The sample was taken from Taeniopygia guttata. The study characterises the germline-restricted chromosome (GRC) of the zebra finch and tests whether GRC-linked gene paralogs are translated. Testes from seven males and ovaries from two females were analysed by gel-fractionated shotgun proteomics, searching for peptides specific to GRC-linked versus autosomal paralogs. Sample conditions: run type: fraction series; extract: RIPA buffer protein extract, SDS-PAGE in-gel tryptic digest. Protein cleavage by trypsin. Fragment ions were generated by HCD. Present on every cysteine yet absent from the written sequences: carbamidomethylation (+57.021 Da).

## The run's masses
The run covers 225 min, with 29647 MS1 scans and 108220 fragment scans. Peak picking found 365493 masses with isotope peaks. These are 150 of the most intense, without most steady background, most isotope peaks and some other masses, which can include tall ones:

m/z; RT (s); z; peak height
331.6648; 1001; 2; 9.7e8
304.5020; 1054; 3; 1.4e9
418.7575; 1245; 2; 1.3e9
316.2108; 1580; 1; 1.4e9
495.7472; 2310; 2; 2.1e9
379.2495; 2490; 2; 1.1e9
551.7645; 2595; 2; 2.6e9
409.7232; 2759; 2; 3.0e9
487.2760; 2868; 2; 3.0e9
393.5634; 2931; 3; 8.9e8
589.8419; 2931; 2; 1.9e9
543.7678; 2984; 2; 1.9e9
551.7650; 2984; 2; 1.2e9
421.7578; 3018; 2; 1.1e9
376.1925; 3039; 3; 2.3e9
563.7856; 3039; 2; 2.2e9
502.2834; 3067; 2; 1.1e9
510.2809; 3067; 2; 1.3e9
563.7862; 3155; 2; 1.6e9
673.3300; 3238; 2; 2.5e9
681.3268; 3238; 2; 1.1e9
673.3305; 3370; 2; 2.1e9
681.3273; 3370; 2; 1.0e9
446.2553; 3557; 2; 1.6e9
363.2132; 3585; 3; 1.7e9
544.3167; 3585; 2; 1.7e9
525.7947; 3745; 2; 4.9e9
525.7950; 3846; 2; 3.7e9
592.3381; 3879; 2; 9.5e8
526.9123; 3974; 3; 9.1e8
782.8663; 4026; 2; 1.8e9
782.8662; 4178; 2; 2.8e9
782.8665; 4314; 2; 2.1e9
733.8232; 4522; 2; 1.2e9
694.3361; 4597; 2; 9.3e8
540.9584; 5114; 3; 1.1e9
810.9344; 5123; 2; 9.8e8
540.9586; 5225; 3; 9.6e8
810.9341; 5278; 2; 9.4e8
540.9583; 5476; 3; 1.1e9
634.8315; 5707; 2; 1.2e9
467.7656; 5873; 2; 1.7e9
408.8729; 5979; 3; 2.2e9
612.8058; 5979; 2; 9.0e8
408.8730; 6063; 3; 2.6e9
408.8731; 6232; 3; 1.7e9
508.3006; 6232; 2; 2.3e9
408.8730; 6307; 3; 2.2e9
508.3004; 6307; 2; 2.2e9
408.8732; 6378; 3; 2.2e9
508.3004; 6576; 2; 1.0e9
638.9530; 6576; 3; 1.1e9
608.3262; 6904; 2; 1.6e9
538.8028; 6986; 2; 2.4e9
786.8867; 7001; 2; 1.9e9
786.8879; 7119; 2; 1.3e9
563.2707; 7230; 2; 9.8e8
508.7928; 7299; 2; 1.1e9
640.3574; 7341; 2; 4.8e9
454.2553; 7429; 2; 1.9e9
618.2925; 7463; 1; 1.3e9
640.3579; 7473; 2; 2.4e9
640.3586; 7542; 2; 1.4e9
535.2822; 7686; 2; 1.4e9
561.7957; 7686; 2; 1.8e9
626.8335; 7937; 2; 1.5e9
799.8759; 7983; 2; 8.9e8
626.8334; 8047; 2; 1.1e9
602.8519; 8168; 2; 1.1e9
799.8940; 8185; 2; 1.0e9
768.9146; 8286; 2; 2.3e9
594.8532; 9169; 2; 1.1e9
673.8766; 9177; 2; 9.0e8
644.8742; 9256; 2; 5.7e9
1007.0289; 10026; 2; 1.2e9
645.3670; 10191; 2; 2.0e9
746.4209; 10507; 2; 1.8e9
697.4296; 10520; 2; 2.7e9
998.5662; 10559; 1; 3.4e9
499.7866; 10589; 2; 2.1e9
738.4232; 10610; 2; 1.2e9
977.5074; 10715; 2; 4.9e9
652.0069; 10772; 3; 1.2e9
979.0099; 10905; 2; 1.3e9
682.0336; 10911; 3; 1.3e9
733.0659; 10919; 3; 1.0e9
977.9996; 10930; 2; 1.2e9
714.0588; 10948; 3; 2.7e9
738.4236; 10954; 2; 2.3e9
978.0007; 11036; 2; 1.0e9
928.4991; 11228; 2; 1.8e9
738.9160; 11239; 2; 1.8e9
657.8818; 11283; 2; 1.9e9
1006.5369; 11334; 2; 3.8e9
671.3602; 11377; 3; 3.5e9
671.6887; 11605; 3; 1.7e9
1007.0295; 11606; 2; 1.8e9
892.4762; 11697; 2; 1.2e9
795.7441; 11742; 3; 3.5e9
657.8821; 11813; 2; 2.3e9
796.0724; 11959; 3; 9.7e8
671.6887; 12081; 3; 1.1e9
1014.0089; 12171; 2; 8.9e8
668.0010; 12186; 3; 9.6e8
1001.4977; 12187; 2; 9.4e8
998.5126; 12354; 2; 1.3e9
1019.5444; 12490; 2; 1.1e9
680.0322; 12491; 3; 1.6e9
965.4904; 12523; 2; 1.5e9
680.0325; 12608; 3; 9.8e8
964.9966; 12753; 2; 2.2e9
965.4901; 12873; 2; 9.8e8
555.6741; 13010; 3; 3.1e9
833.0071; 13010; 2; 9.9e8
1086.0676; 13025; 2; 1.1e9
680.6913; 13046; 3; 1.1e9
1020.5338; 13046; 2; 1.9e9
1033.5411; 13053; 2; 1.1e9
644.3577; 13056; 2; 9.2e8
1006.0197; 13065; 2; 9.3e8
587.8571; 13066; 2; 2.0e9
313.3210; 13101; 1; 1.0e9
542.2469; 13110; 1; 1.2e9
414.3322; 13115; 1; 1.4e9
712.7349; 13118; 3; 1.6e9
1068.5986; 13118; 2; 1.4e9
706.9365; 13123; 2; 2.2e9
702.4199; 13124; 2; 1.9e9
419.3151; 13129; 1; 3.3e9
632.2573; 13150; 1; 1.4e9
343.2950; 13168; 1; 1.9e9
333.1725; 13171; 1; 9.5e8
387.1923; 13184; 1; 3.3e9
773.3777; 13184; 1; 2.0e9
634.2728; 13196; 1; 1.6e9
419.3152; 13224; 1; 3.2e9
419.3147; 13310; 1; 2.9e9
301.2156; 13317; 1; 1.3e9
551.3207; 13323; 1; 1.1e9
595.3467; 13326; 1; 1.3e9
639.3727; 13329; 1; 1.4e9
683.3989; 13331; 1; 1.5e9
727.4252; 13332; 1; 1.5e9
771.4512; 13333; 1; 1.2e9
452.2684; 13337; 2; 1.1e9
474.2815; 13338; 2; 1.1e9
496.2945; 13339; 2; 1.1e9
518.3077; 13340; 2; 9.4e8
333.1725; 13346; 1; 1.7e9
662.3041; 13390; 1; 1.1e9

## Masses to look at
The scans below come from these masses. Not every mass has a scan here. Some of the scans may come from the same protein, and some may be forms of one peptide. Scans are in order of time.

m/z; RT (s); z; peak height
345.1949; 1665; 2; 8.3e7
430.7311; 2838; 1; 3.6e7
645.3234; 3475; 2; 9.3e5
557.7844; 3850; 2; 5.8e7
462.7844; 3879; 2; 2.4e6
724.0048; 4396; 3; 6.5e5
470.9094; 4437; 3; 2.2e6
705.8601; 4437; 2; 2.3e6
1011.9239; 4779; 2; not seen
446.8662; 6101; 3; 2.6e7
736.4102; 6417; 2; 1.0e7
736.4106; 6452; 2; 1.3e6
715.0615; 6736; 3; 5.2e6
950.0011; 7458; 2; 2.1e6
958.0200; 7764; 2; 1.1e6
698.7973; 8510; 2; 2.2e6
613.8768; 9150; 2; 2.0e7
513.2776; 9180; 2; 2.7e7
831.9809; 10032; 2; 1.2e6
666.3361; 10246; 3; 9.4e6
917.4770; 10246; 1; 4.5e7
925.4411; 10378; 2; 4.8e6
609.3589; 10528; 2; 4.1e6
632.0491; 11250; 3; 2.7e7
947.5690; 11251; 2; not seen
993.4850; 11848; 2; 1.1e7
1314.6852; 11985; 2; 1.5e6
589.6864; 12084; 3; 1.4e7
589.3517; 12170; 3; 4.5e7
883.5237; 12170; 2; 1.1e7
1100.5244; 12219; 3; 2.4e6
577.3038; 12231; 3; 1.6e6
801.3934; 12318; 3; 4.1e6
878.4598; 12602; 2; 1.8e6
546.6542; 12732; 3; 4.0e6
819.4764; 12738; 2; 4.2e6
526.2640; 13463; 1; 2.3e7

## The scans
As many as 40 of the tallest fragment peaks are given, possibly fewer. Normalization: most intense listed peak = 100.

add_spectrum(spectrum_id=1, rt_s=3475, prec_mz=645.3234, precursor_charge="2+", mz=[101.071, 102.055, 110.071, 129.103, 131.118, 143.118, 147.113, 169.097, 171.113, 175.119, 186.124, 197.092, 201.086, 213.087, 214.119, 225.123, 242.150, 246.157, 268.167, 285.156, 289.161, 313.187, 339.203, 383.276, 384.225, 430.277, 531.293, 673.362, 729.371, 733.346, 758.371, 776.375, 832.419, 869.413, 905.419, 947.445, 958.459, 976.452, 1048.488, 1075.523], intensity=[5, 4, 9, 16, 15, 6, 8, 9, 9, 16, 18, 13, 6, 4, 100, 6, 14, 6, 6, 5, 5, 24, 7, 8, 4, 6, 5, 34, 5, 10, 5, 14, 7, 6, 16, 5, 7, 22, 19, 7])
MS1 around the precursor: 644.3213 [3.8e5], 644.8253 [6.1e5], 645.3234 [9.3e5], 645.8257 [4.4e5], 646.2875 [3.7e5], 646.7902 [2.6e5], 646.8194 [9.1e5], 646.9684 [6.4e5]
Ions assigned: 175.119 y1 +R; 289.161 y2 +N; 531.293 y4 +LE; 733.346 y6 +SD; 832.419 y7 +V; 947.445 y8 +D; 1048.488 y9 +T; 242.150 b2 +LQ; 225.123 b2-NH3; 101.071 immonium Q; 102.055 immonium E
Best hit: LQTDVSDLENR 0.98

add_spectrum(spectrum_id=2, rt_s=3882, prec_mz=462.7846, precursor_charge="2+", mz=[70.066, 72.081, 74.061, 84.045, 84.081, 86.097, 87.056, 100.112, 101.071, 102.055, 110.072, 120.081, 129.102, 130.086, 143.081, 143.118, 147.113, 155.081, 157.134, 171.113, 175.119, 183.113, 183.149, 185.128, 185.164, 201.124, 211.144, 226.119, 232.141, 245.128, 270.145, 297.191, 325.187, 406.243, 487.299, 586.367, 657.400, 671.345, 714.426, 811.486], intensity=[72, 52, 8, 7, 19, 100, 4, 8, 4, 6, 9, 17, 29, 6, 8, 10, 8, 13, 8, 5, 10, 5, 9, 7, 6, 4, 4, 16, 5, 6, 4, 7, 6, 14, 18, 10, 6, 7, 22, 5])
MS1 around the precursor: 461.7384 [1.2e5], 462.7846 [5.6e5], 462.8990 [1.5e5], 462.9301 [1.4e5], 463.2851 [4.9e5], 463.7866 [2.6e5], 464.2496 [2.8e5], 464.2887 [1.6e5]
Ions assigned: 175.119 y1 +R; 487.299 y5; 586.367 y6 +V; 657.400 y7 +A; 714.426 y8 +G; 811.486 y9 +P; 406.243 y9++; 211.144 b2 +LP; 183.149 a2; 143.118 int AV-CO; 155.081 int PG; 157.134 int AL-CO; 171.113 int AV; 185.128 int AL; 226.119 int PGA; 325.187 int PGAV; 70.066 immonium P; 72.081 immonium V; 86.097 immonium L/I
Best hit: LPGAVGALAR 0.99

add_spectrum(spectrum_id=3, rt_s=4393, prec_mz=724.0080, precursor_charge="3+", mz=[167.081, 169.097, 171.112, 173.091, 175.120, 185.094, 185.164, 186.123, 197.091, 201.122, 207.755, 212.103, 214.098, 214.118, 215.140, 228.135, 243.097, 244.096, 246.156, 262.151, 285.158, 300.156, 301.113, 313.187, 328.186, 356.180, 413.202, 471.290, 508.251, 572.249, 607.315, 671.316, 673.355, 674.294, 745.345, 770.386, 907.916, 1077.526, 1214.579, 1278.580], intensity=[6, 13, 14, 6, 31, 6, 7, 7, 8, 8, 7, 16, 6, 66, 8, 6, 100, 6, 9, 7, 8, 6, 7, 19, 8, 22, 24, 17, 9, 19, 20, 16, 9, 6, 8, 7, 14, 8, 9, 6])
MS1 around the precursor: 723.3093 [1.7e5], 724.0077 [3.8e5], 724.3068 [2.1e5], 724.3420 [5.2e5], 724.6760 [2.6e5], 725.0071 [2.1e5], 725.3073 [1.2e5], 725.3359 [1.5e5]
Ions assigned: 175.120 y1 +R; 572.249 y4 +SYM[Oxidation]; 671.316 y5 +V; 770.386 y6 +V; 1278.580 y10; 907.916 y15++; 243.097 b2 +[Acetyl]-AE; 356.180 b3 +L; 413.202 b4 +G; 508.251 y4-CH4SO; 607.315 y5-CH4SO; 1077.526 y9-CH4SO; 328.186 a3; 171.112 int LG; 186.123 int VN-CO; 214.118 int VN; 300.156 int ELG
Best hit: [Acetyl]-AELGVNEHHQNEVVSYM[Oxidation]R 0.90

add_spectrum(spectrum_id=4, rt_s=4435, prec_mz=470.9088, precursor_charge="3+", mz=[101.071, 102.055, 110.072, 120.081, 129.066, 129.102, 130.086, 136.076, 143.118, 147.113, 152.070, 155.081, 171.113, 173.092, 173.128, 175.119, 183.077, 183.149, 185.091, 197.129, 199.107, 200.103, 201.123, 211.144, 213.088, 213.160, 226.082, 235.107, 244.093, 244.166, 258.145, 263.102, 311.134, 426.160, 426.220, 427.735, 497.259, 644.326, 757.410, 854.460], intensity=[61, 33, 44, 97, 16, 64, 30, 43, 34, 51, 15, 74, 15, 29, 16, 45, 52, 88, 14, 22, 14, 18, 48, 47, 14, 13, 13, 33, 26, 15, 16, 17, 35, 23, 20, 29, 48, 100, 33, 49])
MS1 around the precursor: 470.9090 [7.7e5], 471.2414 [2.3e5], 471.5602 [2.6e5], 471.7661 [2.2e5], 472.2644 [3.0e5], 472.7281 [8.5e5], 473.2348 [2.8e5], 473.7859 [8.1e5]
Ions assigned: 175.119 y1 +R; 426.220 y3 +NH; 497.259 y4 +A; 644.326 y5 +F; 757.410 y6 +L; 854.460 y7 +P; 427.735 y7++; 183.077 b2-H2O; 311.134 b3-H2O; 426.160 b4-H2O; 102.055 a1; 173.092 a2; 183.149 int IP-CO; 200.103 int AQ; 211.144 int IP; 244.093 int QD; 101.071 immonium Q; 110.072 immonium H; 120.081 immonium F
Best hit: EAQDIPLFANHR 0.99

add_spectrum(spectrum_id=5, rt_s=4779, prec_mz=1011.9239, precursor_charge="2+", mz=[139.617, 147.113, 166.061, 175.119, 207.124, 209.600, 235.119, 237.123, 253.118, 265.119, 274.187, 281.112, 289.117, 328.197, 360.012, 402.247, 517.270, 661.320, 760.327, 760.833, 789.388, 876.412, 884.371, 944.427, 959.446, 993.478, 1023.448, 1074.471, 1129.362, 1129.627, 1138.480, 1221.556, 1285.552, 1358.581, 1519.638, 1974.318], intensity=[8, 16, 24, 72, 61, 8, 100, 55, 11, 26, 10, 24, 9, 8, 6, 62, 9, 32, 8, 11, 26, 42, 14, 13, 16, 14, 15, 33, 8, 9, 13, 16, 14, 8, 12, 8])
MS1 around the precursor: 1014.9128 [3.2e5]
Ions assigned: none
Best hit: no peptide assigned

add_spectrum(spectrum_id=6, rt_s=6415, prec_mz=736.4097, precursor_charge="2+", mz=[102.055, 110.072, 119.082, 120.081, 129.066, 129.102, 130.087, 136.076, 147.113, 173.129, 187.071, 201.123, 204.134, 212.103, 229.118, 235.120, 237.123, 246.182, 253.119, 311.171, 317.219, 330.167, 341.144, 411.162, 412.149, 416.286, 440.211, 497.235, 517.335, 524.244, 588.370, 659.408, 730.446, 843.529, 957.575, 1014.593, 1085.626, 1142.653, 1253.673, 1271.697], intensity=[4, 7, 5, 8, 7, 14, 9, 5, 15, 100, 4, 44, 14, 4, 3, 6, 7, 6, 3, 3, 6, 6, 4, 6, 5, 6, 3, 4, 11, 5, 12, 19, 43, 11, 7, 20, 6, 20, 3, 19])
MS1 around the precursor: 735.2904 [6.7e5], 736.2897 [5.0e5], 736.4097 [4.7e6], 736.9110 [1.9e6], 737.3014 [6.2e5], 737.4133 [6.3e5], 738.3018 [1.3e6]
Ions assigned: 147.113 y1 +K; 246.182 y2 +V; 416.286 y4 +GL; 517.335 y5 +T; 588.370 y6 +A; 659.408 y7 +A; 730.446 y8 +A; 843.529 y9 +I; 957.575 y10 +N; 1014.593 y11 +G; 1085.626 y12 +A; 1142.653 y13 +G; 1271.697 y14 +E; 201.123 b2 +TV; 330.167 b3 +E; 129.102 y1-H2O; 130.087 y1-NH3; 1253.673 y14-H2O; 440.211 b5-H2O; 497.235 b6-H2O; 173.129 a2; 129.066 int GA; 187.071 int EG; 229.118 int VE; 102.055 immonium E
Best hit: TVEGAGNIAAATGLVK 0.99

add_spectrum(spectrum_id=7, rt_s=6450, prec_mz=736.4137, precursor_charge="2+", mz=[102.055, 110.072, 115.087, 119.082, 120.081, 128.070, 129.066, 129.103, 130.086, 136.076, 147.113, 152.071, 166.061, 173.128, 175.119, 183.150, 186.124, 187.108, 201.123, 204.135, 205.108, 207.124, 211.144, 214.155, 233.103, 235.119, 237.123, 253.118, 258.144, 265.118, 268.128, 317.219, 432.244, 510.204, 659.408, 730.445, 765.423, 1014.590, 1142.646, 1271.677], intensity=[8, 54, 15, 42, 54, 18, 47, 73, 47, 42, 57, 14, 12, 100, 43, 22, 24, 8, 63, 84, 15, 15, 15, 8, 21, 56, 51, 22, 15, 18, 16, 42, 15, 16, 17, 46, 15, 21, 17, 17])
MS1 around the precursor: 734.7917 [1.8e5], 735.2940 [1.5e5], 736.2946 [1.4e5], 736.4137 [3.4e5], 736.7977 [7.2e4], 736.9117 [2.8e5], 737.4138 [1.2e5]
Same precursor as scan 6. The peaks in common include scan 6's b2, y1, y7, y8, y11 and y13.
Ions assigned: 147.113 y1 +K; 659.408 y7; 730.445 y8 +A; 1014.590 y11 +GNI; 1142.646 y13 +GA; 201.123 b2 +TV; 129.103 y1-H2O; 130.086 y1-NH3; 173.128 a2; 102.055 immonium E
Best hit: TVEGAGNIAAATGLVK 0.90

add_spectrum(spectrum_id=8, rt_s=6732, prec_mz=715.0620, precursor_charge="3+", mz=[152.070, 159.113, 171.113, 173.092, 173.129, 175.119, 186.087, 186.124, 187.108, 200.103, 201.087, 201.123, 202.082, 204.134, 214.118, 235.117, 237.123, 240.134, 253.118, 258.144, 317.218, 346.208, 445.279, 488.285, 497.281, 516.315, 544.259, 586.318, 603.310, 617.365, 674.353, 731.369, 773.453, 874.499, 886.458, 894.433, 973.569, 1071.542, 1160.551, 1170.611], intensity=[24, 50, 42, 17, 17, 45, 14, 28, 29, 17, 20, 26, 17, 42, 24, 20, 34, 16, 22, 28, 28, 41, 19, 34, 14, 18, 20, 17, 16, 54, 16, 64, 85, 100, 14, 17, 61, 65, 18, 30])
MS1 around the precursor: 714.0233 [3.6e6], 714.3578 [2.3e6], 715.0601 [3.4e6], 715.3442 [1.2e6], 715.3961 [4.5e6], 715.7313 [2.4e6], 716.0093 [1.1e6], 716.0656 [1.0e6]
Ions assigned: 346.208 y3 +AQK; 445.279 y4 +V; 516.315 y5 +A; 617.365 y6 +T; 773.453 y8 +GV; 874.499 y9 +T; 973.569 y10 +V; 586.318 b5; 886.458 b8 +SNV; 1071.542 b11 +GGA; 1170.611 b12 +V; 258.144 y2-NH3; 159.113 int VS-CO; 171.113 int AV; 173.092 int TA; 173.129 int VT-CO; 186.087 int GGA; 186.124 int NV-CO; 187.108 int VS; 200.103 int AQ; 201.123 int VT; 202.082 int SN; 214.118 int NV
Best hit: TKEQVSNVGGAVVTGVTAVAQK 0.90

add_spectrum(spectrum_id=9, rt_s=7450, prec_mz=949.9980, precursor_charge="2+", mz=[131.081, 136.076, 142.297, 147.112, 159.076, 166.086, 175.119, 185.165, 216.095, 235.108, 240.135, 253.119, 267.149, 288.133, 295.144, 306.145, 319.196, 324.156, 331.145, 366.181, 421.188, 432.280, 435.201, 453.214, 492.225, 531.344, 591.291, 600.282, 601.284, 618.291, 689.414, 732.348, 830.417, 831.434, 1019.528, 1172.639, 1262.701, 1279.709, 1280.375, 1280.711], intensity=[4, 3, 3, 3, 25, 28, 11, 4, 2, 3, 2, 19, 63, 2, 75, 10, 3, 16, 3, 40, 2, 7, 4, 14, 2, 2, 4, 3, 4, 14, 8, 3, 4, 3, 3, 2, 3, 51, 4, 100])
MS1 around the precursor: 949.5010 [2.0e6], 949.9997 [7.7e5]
Ions assigned: none
Best hit: no confident match

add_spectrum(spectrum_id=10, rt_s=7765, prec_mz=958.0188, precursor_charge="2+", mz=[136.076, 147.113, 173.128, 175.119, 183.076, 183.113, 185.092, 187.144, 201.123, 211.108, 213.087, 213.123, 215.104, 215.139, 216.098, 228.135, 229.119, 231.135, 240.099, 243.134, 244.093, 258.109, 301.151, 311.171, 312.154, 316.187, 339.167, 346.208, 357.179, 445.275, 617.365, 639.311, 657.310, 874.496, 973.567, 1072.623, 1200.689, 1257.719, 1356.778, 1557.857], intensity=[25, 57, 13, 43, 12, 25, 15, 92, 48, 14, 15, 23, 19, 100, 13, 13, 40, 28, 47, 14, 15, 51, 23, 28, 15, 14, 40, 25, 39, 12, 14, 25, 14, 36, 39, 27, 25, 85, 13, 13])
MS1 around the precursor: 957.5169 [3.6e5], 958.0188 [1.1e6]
Ions assigned: 147.113 y1 +K; 346.208 y3 +AQ; 445.275 y4 +V; 617.365 y6 +TA; 874.496 y9 +TGV; 973.567 y10 +V; 1072.623 y11 +V; 1200.689 y13 +GA; 1257.719 y14 +G; 1356.778 y15 +V; 1557.857 y17 +SN; 258.109 b2 +EQ; 357.179 b3 +V; 657.310 b6 +SNV; 240.099 b2-H2O; 339.167 b3-H2O; 639.311 b6-H2O; 173.128 int VT-CO; 183.113 int VT-H2O; 201.123 int VT; 228.135 int QV; 301.151 int VSN
Best hit: EQVSNVGGAVVTGVTAVAQK via the M+1 peak 0.99

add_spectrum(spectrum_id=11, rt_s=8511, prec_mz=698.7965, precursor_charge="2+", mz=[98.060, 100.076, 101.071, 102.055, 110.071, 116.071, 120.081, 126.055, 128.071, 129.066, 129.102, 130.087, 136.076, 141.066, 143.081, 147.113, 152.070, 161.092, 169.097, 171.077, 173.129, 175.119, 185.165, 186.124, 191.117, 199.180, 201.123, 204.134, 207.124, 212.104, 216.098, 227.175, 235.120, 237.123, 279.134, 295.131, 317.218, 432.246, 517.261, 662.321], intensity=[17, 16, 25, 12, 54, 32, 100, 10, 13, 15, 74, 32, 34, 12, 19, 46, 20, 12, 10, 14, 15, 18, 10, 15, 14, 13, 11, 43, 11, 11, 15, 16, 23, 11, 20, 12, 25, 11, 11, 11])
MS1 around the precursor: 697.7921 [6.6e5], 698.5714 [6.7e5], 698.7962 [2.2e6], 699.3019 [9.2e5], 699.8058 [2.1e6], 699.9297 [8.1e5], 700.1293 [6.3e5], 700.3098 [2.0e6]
Ions assigned: none
Best hit: no peptide assigned

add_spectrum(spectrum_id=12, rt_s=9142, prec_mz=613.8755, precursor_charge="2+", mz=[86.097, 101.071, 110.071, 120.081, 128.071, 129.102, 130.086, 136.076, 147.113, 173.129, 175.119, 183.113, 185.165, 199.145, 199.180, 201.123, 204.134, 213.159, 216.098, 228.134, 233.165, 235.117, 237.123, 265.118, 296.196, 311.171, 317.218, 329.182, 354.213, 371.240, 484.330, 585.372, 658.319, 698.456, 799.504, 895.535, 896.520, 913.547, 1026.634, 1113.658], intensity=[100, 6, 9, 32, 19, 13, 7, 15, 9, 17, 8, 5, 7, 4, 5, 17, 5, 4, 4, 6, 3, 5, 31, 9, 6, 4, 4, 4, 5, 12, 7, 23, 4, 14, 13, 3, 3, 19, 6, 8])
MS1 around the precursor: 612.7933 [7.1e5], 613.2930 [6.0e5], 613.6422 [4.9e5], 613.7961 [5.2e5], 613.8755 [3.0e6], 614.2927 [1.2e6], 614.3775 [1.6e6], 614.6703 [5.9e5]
Ions assigned: 175.119 y1 +R; 371.240 y3 +PV; 585.372 y5 +TL; 698.456 y6 +L; 799.504 y7 +T; 913.547 y8 +N; 1026.634 y9 +L; 1113.658 y10 +S; 201.123 b2 +IS; 354.213 y3-NH3; 895.535 y8-H2O; 896.520 y8-NH3; 183.113 b2-H2O; 296.196 b3-H2O; 173.129 a2; 216.098 int NT; 228.134 int LN; 311.171 int LNT-H2O; 329.182 int LNT; 86.097 immonium L/I
Best hit: ISLNTLTLPVR 0.99

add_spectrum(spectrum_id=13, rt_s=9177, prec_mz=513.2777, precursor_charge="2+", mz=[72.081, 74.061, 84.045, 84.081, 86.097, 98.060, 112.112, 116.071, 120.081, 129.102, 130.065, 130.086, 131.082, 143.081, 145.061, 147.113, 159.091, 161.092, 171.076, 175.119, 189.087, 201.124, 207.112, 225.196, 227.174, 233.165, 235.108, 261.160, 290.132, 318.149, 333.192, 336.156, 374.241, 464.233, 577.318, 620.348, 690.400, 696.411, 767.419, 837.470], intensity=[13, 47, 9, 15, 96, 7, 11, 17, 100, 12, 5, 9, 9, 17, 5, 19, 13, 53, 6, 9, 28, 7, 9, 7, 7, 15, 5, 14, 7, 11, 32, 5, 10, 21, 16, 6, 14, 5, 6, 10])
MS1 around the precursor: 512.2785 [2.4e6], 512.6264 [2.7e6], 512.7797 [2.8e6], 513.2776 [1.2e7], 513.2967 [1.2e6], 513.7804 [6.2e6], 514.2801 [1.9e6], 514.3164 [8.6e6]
Ions assigned: 147.113 y1 +K; 333.192 y2 +W; 464.233 y3 +M; 577.318 y4 +I; 690.400 y5 +L; 837.470 y6 +F; 189.087 b2 +TS; 336.156 b3 +F; 129.102 y1-H2O; 130.086 y1-NH3; 171.076 b2-H2O; 318.149 b3-H2O; 74.061 a1; 161.092 a2; 207.112 int SF-CO; 227.174 int LI; 233.165 int FL-CO; 235.108 int SF; 261.160 int FL; 374.241 int FLI; 84.081 immonium K-NH3; 86.097 immonium L/I; 120.081 immonium F; 159.091 immonium W
Best hit: TSFLIMWK 0.99

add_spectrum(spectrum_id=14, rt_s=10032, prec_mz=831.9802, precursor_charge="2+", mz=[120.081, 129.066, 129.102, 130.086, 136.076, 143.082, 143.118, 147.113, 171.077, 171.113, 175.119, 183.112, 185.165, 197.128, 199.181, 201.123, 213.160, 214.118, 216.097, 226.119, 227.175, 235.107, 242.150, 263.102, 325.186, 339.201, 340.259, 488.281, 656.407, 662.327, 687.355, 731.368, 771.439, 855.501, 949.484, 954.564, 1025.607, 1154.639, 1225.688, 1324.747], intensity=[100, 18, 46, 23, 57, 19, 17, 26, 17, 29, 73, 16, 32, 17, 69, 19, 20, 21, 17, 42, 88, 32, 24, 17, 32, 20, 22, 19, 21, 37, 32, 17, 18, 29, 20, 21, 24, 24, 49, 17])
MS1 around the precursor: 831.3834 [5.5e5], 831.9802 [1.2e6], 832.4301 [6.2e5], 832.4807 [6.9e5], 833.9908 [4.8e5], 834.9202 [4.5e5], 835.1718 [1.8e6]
Ions assigned: 175.119 y1 +R; 656.407 y6; 855.501 y8 +AQ; 954.564 y9 +V; 1025.607 y10 +A; 1154.639 y11 +E; 1225.688 y12 +A; 1324.747 y13 +V; 339.201 b3 +LPQ; 242.150 int AVA; 325.186 int PQV
Best hit: LPQVAEAVAQPLLGTR 0.99

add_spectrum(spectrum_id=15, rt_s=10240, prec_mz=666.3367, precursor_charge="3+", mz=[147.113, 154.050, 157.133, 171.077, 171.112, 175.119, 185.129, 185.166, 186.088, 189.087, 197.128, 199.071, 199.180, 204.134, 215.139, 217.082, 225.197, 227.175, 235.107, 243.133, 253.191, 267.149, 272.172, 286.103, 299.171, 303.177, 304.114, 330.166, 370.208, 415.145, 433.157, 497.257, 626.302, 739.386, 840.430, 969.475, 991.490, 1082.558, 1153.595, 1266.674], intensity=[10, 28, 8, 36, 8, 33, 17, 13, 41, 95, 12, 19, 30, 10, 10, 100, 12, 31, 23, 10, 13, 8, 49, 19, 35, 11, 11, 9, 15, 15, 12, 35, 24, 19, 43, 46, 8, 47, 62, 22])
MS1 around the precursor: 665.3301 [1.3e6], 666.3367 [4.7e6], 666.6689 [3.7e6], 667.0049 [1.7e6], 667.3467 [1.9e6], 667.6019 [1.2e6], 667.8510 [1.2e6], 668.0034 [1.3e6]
Ions assigned: 175.119 y1 +R; 303.177 y2 +Q; 497.257 y4 +GH; 626.302 y5 +E; 739.386 y6 +L; 840.430 y7 +T; 969.475 y8 +E; 1082.558 y9 +L; 1153.595 y10 +A; 1266.674 y11 +I; 217.082 b2 +SE; 304.114 b3 +S; 433.157 b4 +E; 199.071 b2-H2O; 286.103 b3-H2O; 415.145 b4-H2O; 189.087 a2; 157.133 int IA-CO; 171.112 int IG; 185.129 int IA; 186.088 int GQ; 197.128 int TL-H2O; 215.139 int TL; 243.133 int EI; 299.171 int IGQ; 330.166 int SEI; 370.208 int GQIA
Best hit: SESEIGQIALETLEGHQR 0.99

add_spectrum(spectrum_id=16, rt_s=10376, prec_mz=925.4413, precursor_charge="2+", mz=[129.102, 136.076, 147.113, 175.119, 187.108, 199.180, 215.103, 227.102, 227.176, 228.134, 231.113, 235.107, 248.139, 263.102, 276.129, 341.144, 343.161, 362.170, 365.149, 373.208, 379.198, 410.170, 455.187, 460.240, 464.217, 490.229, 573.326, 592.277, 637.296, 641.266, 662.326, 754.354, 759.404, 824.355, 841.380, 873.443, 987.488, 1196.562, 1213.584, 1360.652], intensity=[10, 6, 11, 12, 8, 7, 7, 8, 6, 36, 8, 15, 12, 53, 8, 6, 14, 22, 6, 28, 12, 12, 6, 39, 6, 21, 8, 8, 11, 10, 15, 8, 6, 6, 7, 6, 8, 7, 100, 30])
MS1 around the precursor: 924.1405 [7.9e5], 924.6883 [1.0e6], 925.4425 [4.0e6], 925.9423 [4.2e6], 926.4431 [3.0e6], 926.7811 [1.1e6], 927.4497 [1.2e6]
Ions assigned: 147.113 y1 +K; 373.208 y3 +PE; 460.240 y4 +S; 573.326 y5 +I; 759.404 y6 +W; 873.443 y7 +N; 987.488 y8 +N; 1213.584 y10 +PE; 1360.652 y11 +F; 263.102 b2 +FD; 362.170 b3 +V; 490.229 b4 +Q; 637.296 b5 +F; 129.102 y1-H2O; 1196.562 y10-NH3; 235.107 a2; 187.108 int DV-CO; 215.103 int DV; 227.102 int PE; 228.134 int VQ; 341.144 int PEN; 343.161 int DVQ; 455.187 int PENN; 641.266 int PENNW; 754.354 int PENNWI
Best hit: FDVQFPENNWISPEK 0.99

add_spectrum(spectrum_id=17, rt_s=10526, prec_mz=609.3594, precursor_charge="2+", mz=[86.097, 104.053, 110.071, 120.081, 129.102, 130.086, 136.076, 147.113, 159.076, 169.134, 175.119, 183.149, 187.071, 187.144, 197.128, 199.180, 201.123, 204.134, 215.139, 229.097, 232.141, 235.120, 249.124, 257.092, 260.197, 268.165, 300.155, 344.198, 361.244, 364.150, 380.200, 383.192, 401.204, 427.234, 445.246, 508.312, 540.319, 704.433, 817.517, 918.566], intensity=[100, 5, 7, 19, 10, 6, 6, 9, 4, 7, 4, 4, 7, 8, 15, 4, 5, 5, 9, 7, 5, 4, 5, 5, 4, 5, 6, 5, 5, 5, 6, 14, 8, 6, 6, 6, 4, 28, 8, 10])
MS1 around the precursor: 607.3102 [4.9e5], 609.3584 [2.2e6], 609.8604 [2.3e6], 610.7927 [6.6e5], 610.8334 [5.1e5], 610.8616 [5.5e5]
Ions assigned: 147.113 y1 +K; 260.197 y2 +L; 361.244 y3 +T; 508.312 y4 +F; 704.433 y6 +PV; 817.517 y7 +L; 918.566 y8 +T; 187.071 b2 +AD; 300.155 b3 +I; 401.204 b4 +T; 129.102 y1-H2O; 130.086 y1-NH3; 383.192 b4-H2O; 159.076 a2; 169.134 int PV-CO; 187.144 int IT-CO; 197.128 int PV; 215.139 int IT; 249.124 int FT; 344.198 int PVF; 445.246 int PVFT; 86.097 immonium L/I; 120.081 immonium F
Best hit: ADITLPVFTLK 0.99

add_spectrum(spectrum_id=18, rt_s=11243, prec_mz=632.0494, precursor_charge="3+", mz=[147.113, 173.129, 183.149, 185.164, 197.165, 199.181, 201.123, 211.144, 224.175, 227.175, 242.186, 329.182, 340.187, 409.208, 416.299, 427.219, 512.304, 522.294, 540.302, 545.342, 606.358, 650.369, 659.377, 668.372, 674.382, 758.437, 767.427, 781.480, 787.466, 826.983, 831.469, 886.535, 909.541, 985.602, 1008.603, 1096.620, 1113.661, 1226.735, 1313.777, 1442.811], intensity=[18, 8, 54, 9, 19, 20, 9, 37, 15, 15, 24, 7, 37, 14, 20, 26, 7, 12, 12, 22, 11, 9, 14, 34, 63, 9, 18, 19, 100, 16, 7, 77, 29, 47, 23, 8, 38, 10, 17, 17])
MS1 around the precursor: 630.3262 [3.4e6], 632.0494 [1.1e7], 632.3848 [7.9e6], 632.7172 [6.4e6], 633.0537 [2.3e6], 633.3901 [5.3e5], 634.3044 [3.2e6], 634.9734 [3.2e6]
Ions assigned: 147.113 y1 +K; 416.299 y3 +LR; 545.342 y4 +E; 674.382 y5 +E; 787.466 y6 +L; 886.535 y7 +V; 985.602 y8 +V; 1113.661 y9 +Q; 1226.735 y10 +I; 1313.777 y11 +S; 1442.811 y12 +E; 826.983 y14++ +PL; 242.186 b2 +KL; 781.480 b7; 909.541 b8 +Q; 1008.603 b9 +V; 329.182 y5-NH3++; 224.175 b2-H2O; 173.129 int SI-CO; 183.149 int LP-CO; 201.123 int SI; 211.144 int LP; 340.187 int PLE; 427.219 int PLES; 540.302 int PLESI
Best hit: KLPLESIQVVLEELRK 0.99

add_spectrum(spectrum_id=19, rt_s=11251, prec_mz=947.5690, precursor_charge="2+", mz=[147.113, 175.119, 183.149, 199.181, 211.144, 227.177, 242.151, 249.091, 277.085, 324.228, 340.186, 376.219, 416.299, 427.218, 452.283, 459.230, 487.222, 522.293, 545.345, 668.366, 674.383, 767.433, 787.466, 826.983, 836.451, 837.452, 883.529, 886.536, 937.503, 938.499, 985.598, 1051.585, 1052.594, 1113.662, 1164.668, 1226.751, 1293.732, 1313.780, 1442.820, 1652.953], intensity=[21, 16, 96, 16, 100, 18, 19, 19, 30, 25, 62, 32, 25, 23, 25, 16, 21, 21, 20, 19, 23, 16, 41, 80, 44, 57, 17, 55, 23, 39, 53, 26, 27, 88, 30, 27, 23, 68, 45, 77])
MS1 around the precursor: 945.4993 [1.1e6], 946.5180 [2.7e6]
The same neutral mass as scan 18, at another charge and at about the same time. Recurring here: scan 18's y6, y7, y8, y9, y10, y11, y12 and y14++.
Ions assigned: 147.113 y1 +K; 416.299 y3 +LR; 545.345 y4 +E; 674.383 y5 +E; 787.466 y6 +L; 886.536 y7 +V; 985.598 y8 +V; 1113.662 y9 +Q; 1226.751 y10 +I; 1313.780 y11 +S; 1442.820 y12 +E; 1652.953 y14 +PL; 826.983 y14++; 883.529 y15++ +L; 183.149 int LP-CO; 211.144 int LP; 242.151 int IQ; 324.228 int LPL; 340.186 int PLE; 427.218 int PLES; 668.366 int PLESIQ
Best hit: KLPLESIQVVLEELRK 0.99
Probably co-isolated: M[Oxidation]EPLLQLLTPSYITQK [z=2] - 277.085 b2; 376.219 y3; 487.222 b4; 836.451 y7; 937.503 y8

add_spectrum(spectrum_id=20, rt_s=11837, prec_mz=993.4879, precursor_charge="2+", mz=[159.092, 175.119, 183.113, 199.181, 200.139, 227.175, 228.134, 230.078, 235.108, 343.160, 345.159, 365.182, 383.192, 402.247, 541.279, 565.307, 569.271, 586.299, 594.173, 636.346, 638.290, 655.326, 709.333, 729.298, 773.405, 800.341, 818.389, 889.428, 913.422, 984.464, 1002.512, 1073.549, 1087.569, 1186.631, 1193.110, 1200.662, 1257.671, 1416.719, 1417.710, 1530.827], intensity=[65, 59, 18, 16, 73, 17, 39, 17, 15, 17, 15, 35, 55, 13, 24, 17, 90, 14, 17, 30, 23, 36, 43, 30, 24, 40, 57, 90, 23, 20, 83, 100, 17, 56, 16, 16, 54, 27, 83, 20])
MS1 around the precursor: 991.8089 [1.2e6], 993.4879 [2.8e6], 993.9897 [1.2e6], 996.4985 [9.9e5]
Ions assigned: 175.119 y1 +R; 655.326 y5; 818.389 y6 +Y; 889.428 y7 +A; 1002.512 y8 +L; 1073.549 y9 +A; 1186.631 y10 +L; 1257.671 y11 +A; 1417.710 y12 +C; 383.192 b4; 569.271 b5 +W; 729.298 b6 +C; 800.341 b7 +A; 913.422 b8 +L; 984.464 b9 +A; 365.182 b4-H2O; 541.279 a5; 235.108 int AY; 345.159 int SAW; 159.092 immonium W
Best hit: [Gln->pyro-Glu]-QLSAWCALALAYSQQHR 0.99

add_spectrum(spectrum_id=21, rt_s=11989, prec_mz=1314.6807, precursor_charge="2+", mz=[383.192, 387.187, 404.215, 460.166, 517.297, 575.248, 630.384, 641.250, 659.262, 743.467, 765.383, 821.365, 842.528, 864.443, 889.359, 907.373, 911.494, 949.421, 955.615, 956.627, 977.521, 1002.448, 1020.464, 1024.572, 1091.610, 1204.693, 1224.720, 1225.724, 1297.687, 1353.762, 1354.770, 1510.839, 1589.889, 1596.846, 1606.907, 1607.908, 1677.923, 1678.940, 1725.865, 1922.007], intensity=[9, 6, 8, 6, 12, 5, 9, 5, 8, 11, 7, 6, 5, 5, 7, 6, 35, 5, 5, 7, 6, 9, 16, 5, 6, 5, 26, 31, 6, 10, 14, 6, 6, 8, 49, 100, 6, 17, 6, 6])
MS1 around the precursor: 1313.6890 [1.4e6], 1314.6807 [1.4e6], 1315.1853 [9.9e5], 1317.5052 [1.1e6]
Ions assigned: 404.215 y3 +QEK; 517.297 y4 +L; 630.384 y5 +L; 743.467 y6 +L; 842.528 y7 +V; 955.615 y8 +I; 1224.720 y11 +PGD; 1353.762 y12 +E; 1606.907 y15 +PGV; 1677.923 y16 +A; 821.365 b8; 949.421 b9 +Q; 1020.464 b10 +A; 387.187 y3-NH3; 1589.889 y15-NH3; 1002.448 b10-H2O; 383.192 int PGVE; 1225.724 y11 M+1; 1354.770 y12 M+1; 1607.908 y15 M+1; 1678.940 y16 M+1
Best hit: ITFSGEADQAPGVEPGDIVLLLQEK via the M+2 peak 0.90

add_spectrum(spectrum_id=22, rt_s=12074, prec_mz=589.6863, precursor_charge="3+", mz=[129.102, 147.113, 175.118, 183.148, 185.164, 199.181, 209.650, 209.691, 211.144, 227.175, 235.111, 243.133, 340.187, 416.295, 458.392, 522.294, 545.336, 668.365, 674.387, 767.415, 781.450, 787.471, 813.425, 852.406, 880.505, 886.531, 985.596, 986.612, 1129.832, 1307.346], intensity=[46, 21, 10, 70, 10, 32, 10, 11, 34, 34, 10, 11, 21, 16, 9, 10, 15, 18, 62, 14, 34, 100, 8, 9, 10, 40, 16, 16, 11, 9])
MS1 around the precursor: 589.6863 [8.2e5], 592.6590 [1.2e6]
Ions assigned: 147.113 y1 +K; 416.295 y3 +LR; 545.336 y4 +E; 674.387 y5 +E; 787.471 y6 +L; 886.531 y7 +V; 985.596 y8 +V; 211.144 b2 +LP; 781.450 b7; 880.505 b8 +V; 129.102 y1-H2O; 522.294 b5-H2O; 183.148 a2; 243.133 int LE; 340.187 int PLE
Best hit: LPLESIQVVLEELRK via the M+1 peak 0.99

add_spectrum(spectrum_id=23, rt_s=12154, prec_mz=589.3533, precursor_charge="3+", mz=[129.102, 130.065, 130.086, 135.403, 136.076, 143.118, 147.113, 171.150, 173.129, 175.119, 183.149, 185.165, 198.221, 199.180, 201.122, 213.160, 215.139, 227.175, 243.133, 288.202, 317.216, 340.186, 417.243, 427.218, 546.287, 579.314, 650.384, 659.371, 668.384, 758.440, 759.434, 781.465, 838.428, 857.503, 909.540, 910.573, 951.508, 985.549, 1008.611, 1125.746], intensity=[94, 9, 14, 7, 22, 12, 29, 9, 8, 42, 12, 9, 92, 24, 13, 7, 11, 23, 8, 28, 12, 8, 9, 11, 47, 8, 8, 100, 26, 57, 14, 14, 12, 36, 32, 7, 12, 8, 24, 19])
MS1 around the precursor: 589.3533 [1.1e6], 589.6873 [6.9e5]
Relative to scan 19, this peptide measures about 128.09 Da lighter. Moved by the same mass: scan 19's y5 to 546.287 (y4 here), y6 to 659.371 (y5 here), y7 to 758.440 (y6 here), y8 to 857.503 (y7 here).
Ions assigned: 175.119 y1 +R; 288.202 y2 +L; 417.243 y3 +E; 546.287 y4 +E; 659.371 y5 +L; 758.440 y6 +V; 857.503 y7 +V; 909.540 b8; 1008.611 b9 +V; 650.384 b6-H2O; 173.129 int SI-CO; 185.165 int VL-CO; 201.122 int SI; 213.160 int VL; 215.139 int LE-CO; 243.133 int LE; 340.186 int PLE; 427.218 int PLES
Best hit: KLPLESIQVVLEELR 0.99

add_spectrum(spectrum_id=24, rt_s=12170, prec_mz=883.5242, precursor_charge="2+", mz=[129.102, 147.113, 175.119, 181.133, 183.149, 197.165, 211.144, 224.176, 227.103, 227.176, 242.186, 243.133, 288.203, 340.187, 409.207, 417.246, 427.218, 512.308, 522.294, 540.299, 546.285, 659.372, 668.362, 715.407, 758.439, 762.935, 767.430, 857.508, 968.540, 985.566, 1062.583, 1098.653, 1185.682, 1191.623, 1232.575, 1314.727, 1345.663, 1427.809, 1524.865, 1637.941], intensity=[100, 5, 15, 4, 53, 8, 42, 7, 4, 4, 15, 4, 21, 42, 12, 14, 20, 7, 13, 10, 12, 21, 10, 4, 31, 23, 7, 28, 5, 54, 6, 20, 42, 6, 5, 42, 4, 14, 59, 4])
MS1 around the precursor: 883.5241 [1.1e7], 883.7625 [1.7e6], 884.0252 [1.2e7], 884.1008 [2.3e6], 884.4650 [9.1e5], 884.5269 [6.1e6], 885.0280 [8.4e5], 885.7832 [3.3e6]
Same neutral mass as scan 23, at another charge and at about the same time. Recurring here: that scan's y1, y2, y3, y4, y5, y6 and y7.
Ions assigned: 175.119 y1 +R; 288.203 y2 +L; 417.246 y3 +E; 546.285 y4 +E; 659.372 y5 +L; 758.439 y6 +V; 857.508 y7 +V; 985.566 y8 +Q; 1098.653 y9 +I; 1185.682 y10 +S; 1314.727 y11 +E; 1427.809 y12 +L; 1524.865 y13 +P; 762.935 y13++; 1637.941 y14 +L; 242.186 b2 +KL; 968.540 y8-NH3; 224.176 b2-H2O; 183.149 int LP-CO; 211.144 int LP; 243.133 int LE; 340.187 int PLE; 427.218 int PLES; 540.299 int PLESI; 668.362 int PLESIQ
Best hit: KLPLESIQVVLEELR 0.99

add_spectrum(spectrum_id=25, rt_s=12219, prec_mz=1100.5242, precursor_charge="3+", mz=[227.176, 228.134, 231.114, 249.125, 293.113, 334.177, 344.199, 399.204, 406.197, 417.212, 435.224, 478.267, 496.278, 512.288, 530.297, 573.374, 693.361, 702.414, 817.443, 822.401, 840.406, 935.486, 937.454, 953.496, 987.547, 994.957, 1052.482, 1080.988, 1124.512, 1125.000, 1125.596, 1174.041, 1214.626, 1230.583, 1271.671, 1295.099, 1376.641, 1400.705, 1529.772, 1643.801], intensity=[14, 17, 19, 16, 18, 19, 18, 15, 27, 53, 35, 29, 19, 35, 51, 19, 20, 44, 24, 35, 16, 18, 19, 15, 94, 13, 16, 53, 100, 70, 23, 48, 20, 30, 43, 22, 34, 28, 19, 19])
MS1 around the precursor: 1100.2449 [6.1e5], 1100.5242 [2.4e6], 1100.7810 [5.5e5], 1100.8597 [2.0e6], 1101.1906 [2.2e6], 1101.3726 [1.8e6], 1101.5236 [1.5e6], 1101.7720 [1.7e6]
Ions assigned: 573.374 y5; 702.414 y6 +E; 817.443 y7 +D; 987.547 y9 +GL; 1271.671 y11 +FH; 1400.705 y12 +E; 1529.772 y13 +E; 1643.801 y14 +N; 822.401 y14++; 937.454 y16++ +TE; 994.957 y17++ +D; 1052.482 y18++ +D; 1080.988 y19++ +G; 1124.512 y20++ +S; 1174.041 y21++ +V; 1230.583 y22++ +L; 1295.099 y23++ +E; 1376.641 y24++ +Y; 334.177 b3 +SVF; 435.224 b4 +T; 840.406 b7 +LYE; 953.496 b8 +L; 417.212 b4-H2O; 530.297 b5-H2O; 693.361 b6-H2O; 935.486 b8-H2O; 227.176 int LL; 231.114 int FT-H2O; 249.125 int FT; 293.113 int YE; 406.197 int LYE
Best hit: SVFTLYELVSGDDTENEEFHGLDEATLLR 0.99

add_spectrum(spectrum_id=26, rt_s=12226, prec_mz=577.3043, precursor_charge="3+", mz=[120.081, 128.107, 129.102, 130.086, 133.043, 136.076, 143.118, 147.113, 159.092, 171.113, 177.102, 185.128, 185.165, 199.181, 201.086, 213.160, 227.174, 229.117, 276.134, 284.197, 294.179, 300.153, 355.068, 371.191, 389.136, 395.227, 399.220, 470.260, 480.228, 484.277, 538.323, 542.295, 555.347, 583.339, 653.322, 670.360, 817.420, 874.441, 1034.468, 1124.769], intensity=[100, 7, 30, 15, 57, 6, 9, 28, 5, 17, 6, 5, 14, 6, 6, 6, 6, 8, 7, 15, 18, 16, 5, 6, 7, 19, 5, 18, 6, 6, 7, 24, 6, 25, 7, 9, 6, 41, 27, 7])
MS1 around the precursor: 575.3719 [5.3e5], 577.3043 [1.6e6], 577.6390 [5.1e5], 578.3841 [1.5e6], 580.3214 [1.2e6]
Ions assigned: 147.113 y1 +K; 294.179 y2 +F; 395.227 y3 +T; 542.295 y4 +F; 670.360 y5 +Q; 817.420 y6 +F; 874.441 y7 +G; 1034.468 y8 +C; 171.113 b2 +IG; 284.197 b3 +L; 583.339 b6 +VEA; 129.102 y1-H2O; 130.086 y1-NH3; 653.322 y5-NH3; 143.118 a2; 555.347 a6; 185.128 int AL; 185.165 int LV-CO; 201.086 int EA; 213.160 int LV; 229.117 int VE; 276.134 int FQ; 300.153 int VEA; 399.220 int GLVE; 120.081 immonium F; 133.043 immonium C(cam)
Best hit: IGLVEALCGFQFTFK 0.99

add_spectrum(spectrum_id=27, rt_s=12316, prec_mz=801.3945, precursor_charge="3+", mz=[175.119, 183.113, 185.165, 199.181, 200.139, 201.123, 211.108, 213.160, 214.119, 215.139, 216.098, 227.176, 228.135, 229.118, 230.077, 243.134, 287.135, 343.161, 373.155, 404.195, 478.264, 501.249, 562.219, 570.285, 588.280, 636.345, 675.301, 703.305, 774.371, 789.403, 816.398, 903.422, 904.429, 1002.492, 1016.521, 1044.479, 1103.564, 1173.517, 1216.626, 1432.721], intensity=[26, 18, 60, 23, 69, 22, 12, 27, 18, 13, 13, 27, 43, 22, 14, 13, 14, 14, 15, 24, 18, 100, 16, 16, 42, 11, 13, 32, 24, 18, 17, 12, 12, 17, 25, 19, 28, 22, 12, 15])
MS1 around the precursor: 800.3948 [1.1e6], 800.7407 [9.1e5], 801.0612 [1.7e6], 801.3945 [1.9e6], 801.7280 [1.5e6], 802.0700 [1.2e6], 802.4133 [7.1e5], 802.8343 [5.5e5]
Ions assigned: 404.195 y3 +PCK; 501.249 y4 +P; 588.280 y5 +S; 703.305 y6 +D; 816.398 y7 +L; 1044.479 y9 +NN; 1173.517 y10 +E; 213.160 b2 +LV; 675.301 b6; 774.371 b7 +V; 1002.492 b9 +VE; 185.165 a2; 199.181 int LI-CO; 200.139 int NL-CO; 201.123 int VE-CO; 211.108 int VE-H2O; 215.139 int EL-CO; 227.176 int LI; 228.135 int NL; 229.118 int VE; 243.134 int EL; 343.161 int NLD
Best hit: LVSDEMVVELIENNLDSPPCK via the M+1 peak 0.99

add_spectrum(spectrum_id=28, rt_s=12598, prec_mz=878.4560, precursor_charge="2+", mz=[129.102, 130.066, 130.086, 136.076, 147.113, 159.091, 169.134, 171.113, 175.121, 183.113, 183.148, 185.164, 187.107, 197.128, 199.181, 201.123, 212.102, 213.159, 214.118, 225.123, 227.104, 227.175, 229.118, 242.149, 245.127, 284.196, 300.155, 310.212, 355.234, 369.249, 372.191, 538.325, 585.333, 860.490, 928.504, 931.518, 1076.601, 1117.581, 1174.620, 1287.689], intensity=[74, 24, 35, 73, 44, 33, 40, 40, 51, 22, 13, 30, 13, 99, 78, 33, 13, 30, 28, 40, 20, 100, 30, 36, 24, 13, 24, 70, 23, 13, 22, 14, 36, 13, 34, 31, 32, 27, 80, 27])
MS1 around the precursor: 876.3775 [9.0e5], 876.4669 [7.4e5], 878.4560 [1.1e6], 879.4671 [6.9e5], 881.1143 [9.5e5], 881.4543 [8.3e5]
Ions assigned: 147.113 y1 +K; 197.128 b2 +[Delta:H(2)C(2)]-IG; 310.212 b3 +L; 538.325 b5 +VE; 129.102 y1-H2O; 130.086 y1-NH3; 169.134 a2; 300.155 int VEA
Best hit: [Delta:H(2)C(2)]-IGLVEALCGFQFTFK 0.40; alternatively something else 0.60

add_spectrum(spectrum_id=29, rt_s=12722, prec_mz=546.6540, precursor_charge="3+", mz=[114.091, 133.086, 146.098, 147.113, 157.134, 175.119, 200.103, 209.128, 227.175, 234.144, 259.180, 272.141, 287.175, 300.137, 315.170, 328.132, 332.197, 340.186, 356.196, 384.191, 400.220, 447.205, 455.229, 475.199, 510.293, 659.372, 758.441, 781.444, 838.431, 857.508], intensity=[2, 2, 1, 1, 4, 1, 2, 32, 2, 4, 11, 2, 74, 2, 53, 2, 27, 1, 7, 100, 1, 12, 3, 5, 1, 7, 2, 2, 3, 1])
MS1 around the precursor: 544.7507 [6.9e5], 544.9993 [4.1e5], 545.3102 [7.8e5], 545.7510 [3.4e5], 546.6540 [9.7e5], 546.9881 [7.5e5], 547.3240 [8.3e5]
Relative to scan 24, the neutral mass is about 128.09 Da lighter. The peaks in common include that scan's y1, y5, y6 and y7.
Ions assigned: 175.119 y1 +R; 209.128 y3++ +EL; 659.372 y5 +LE; 758.441 y6 +V; 857.508 y7 +V; 781.444 b7; 400.220 y3-NH3
Best hit: LPLESIQVVLEELR 0.90

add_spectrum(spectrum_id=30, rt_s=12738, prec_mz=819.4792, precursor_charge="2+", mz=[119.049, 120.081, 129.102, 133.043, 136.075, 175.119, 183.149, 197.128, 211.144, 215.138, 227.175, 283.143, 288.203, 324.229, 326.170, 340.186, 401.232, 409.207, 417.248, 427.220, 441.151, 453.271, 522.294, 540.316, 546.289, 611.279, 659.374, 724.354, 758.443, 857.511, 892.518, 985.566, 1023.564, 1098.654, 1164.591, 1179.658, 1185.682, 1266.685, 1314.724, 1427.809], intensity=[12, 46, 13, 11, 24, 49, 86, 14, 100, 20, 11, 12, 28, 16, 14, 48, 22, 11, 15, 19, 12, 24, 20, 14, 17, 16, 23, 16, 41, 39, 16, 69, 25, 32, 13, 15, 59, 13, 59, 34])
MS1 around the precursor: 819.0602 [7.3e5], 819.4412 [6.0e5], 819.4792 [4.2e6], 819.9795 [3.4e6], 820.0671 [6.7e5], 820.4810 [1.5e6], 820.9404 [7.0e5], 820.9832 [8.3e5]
Same neutral mass as scan 29, in a different charge state and at about the same time. Recurring here: scan 29's y1, y5, y6 and y7.
Ions assigned: 175.119 y1 +R; 288.203 y2 +L; 417.248 y3 +E; 546.289 y4 +E; 659.374 y5 +L; 758.443 y6 +V; 857.511 y7 +V; 985.566 y8 +Q; 1098.654 y9 +I; 1185.682 y10 +S; 1314.724 y11 +E; 1427.809 y12 +L; 211.144 b2 +LP; 324.229 b3 +L; 453.271 b4 +E; 522.294 b5-H2O; 183.149 a2; 340.186 int PLE; 427.220 int PLES
Best hit: LPLESIQVVLEELR 0.99

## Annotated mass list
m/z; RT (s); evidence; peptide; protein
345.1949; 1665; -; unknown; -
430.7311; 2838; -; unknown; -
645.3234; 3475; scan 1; LQTDVSDLENR; KBTBD2
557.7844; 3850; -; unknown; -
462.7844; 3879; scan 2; LPGAVGALAR; FLOT1
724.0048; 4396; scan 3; [Acetyl]-AELGVNEHHQNEVVSYM[Oxidation]R; KBTBD2
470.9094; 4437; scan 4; EAQDIPLFANHR; VPS25
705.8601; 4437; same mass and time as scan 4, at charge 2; EAQDIPLFANHR; VPS25
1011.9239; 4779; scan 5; unknown; -
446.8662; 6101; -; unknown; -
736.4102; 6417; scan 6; TVEGAGNIAAATGLVK; SNCA
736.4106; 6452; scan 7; TVEGAGNIAAATGLVK; SNCA
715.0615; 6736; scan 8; TKEQVSNVGGAVVTGVTAVAQK; SNCA
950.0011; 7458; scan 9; unknown; -
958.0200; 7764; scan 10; EQVSNVGGAVVTGVTAVAQK via the M+1 peak; SNCA
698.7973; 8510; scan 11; unknown; -
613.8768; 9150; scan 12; ISLNTLTLPVR; FLOT1
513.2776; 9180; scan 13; TSFLIMWK; VPS25
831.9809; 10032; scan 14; LPQVAEAVAQPLLGTR; FLOT1
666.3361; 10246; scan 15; SESEIGQIALETLEGHQR; FLOT1
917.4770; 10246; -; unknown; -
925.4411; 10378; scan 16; FDVQFPENNWISPEK; DNAJA2
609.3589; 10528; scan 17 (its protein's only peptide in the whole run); ADITLPVFTLK; VHL (rests on one peptide)
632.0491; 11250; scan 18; KLPLESIQVVLEELRK; VPS25
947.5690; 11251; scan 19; KLPLESIQVVLEELRK; VPS25
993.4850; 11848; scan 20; [Gln->pyro-Glu]-QLSAWCALALAYSQQHR; VPS25
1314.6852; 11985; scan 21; ITFSGEADQAPGVEPGDIVLLLQEK via the M+2 peak; DNAJA2
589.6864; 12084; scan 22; LPLESIQVVLEELRK via the M+1 peak; VPS25
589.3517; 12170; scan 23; KLPLESIQVVLEELR; VPS25
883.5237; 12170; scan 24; KLPLESIQVVLEELR; VPS25
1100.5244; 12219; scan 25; SVFTLYELVSGDDTENEEFHGLDEATLLR; VPS25
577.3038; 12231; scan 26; IGLVEALCGFQFTFK; DNAJA2
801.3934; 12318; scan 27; LVSDEMVVELIENNLDSPPCK via the M+1 peak; AK2
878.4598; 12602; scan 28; [Delta:H(2)C(2)]-IGLVEALCGFQFTFK (only a guess); DNAJA2, if the peptide is right
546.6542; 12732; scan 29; LPLESIQVVLEELR; VPS25
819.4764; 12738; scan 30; LPLESIQVVLEELR; VPS25
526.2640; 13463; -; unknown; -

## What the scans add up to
- Scans 1 and 3: 2 peptides of Leucine zipper transcription factor-like protein 1 (KBTBD2, A0A674H9D5). These scans cover residues 105-122 and 201-211 of its 400 residues.
- Scans 2, 12, 14 and 15: 4 peptides of Flotillin (FLOT1, A0A674GA61). These scans cover residues 41-51, 92-109, 361-376 and 403-412 of its 451 residues.
- Scans 4, 13, 18, 19, 20, 22, 23, 24, 25, 29 and 30: 8 peptides of Vacuolar protein-sorting-associated protein 25 (VPS25, A0A674GLY9). These scans cover residues 95-111, 119-130, 134-149, 161-168 and 189-217 of its 242 residues.
- Scans 6, 7, 8 and 10: 3 peptides of Alpha-synuclein (SNCA, A0A674GXT7). These scans cover residues 117-154 of its 201 residues.
- Scans 16, 21 and 26: 3 peptides of DnaJ homolog subfamily A member 2 (DNAJA2, A0A674H4H3). These scans cover residues 230-254, 272-286 and 332-346 of its 410 residues. Scan 28 may belong here too.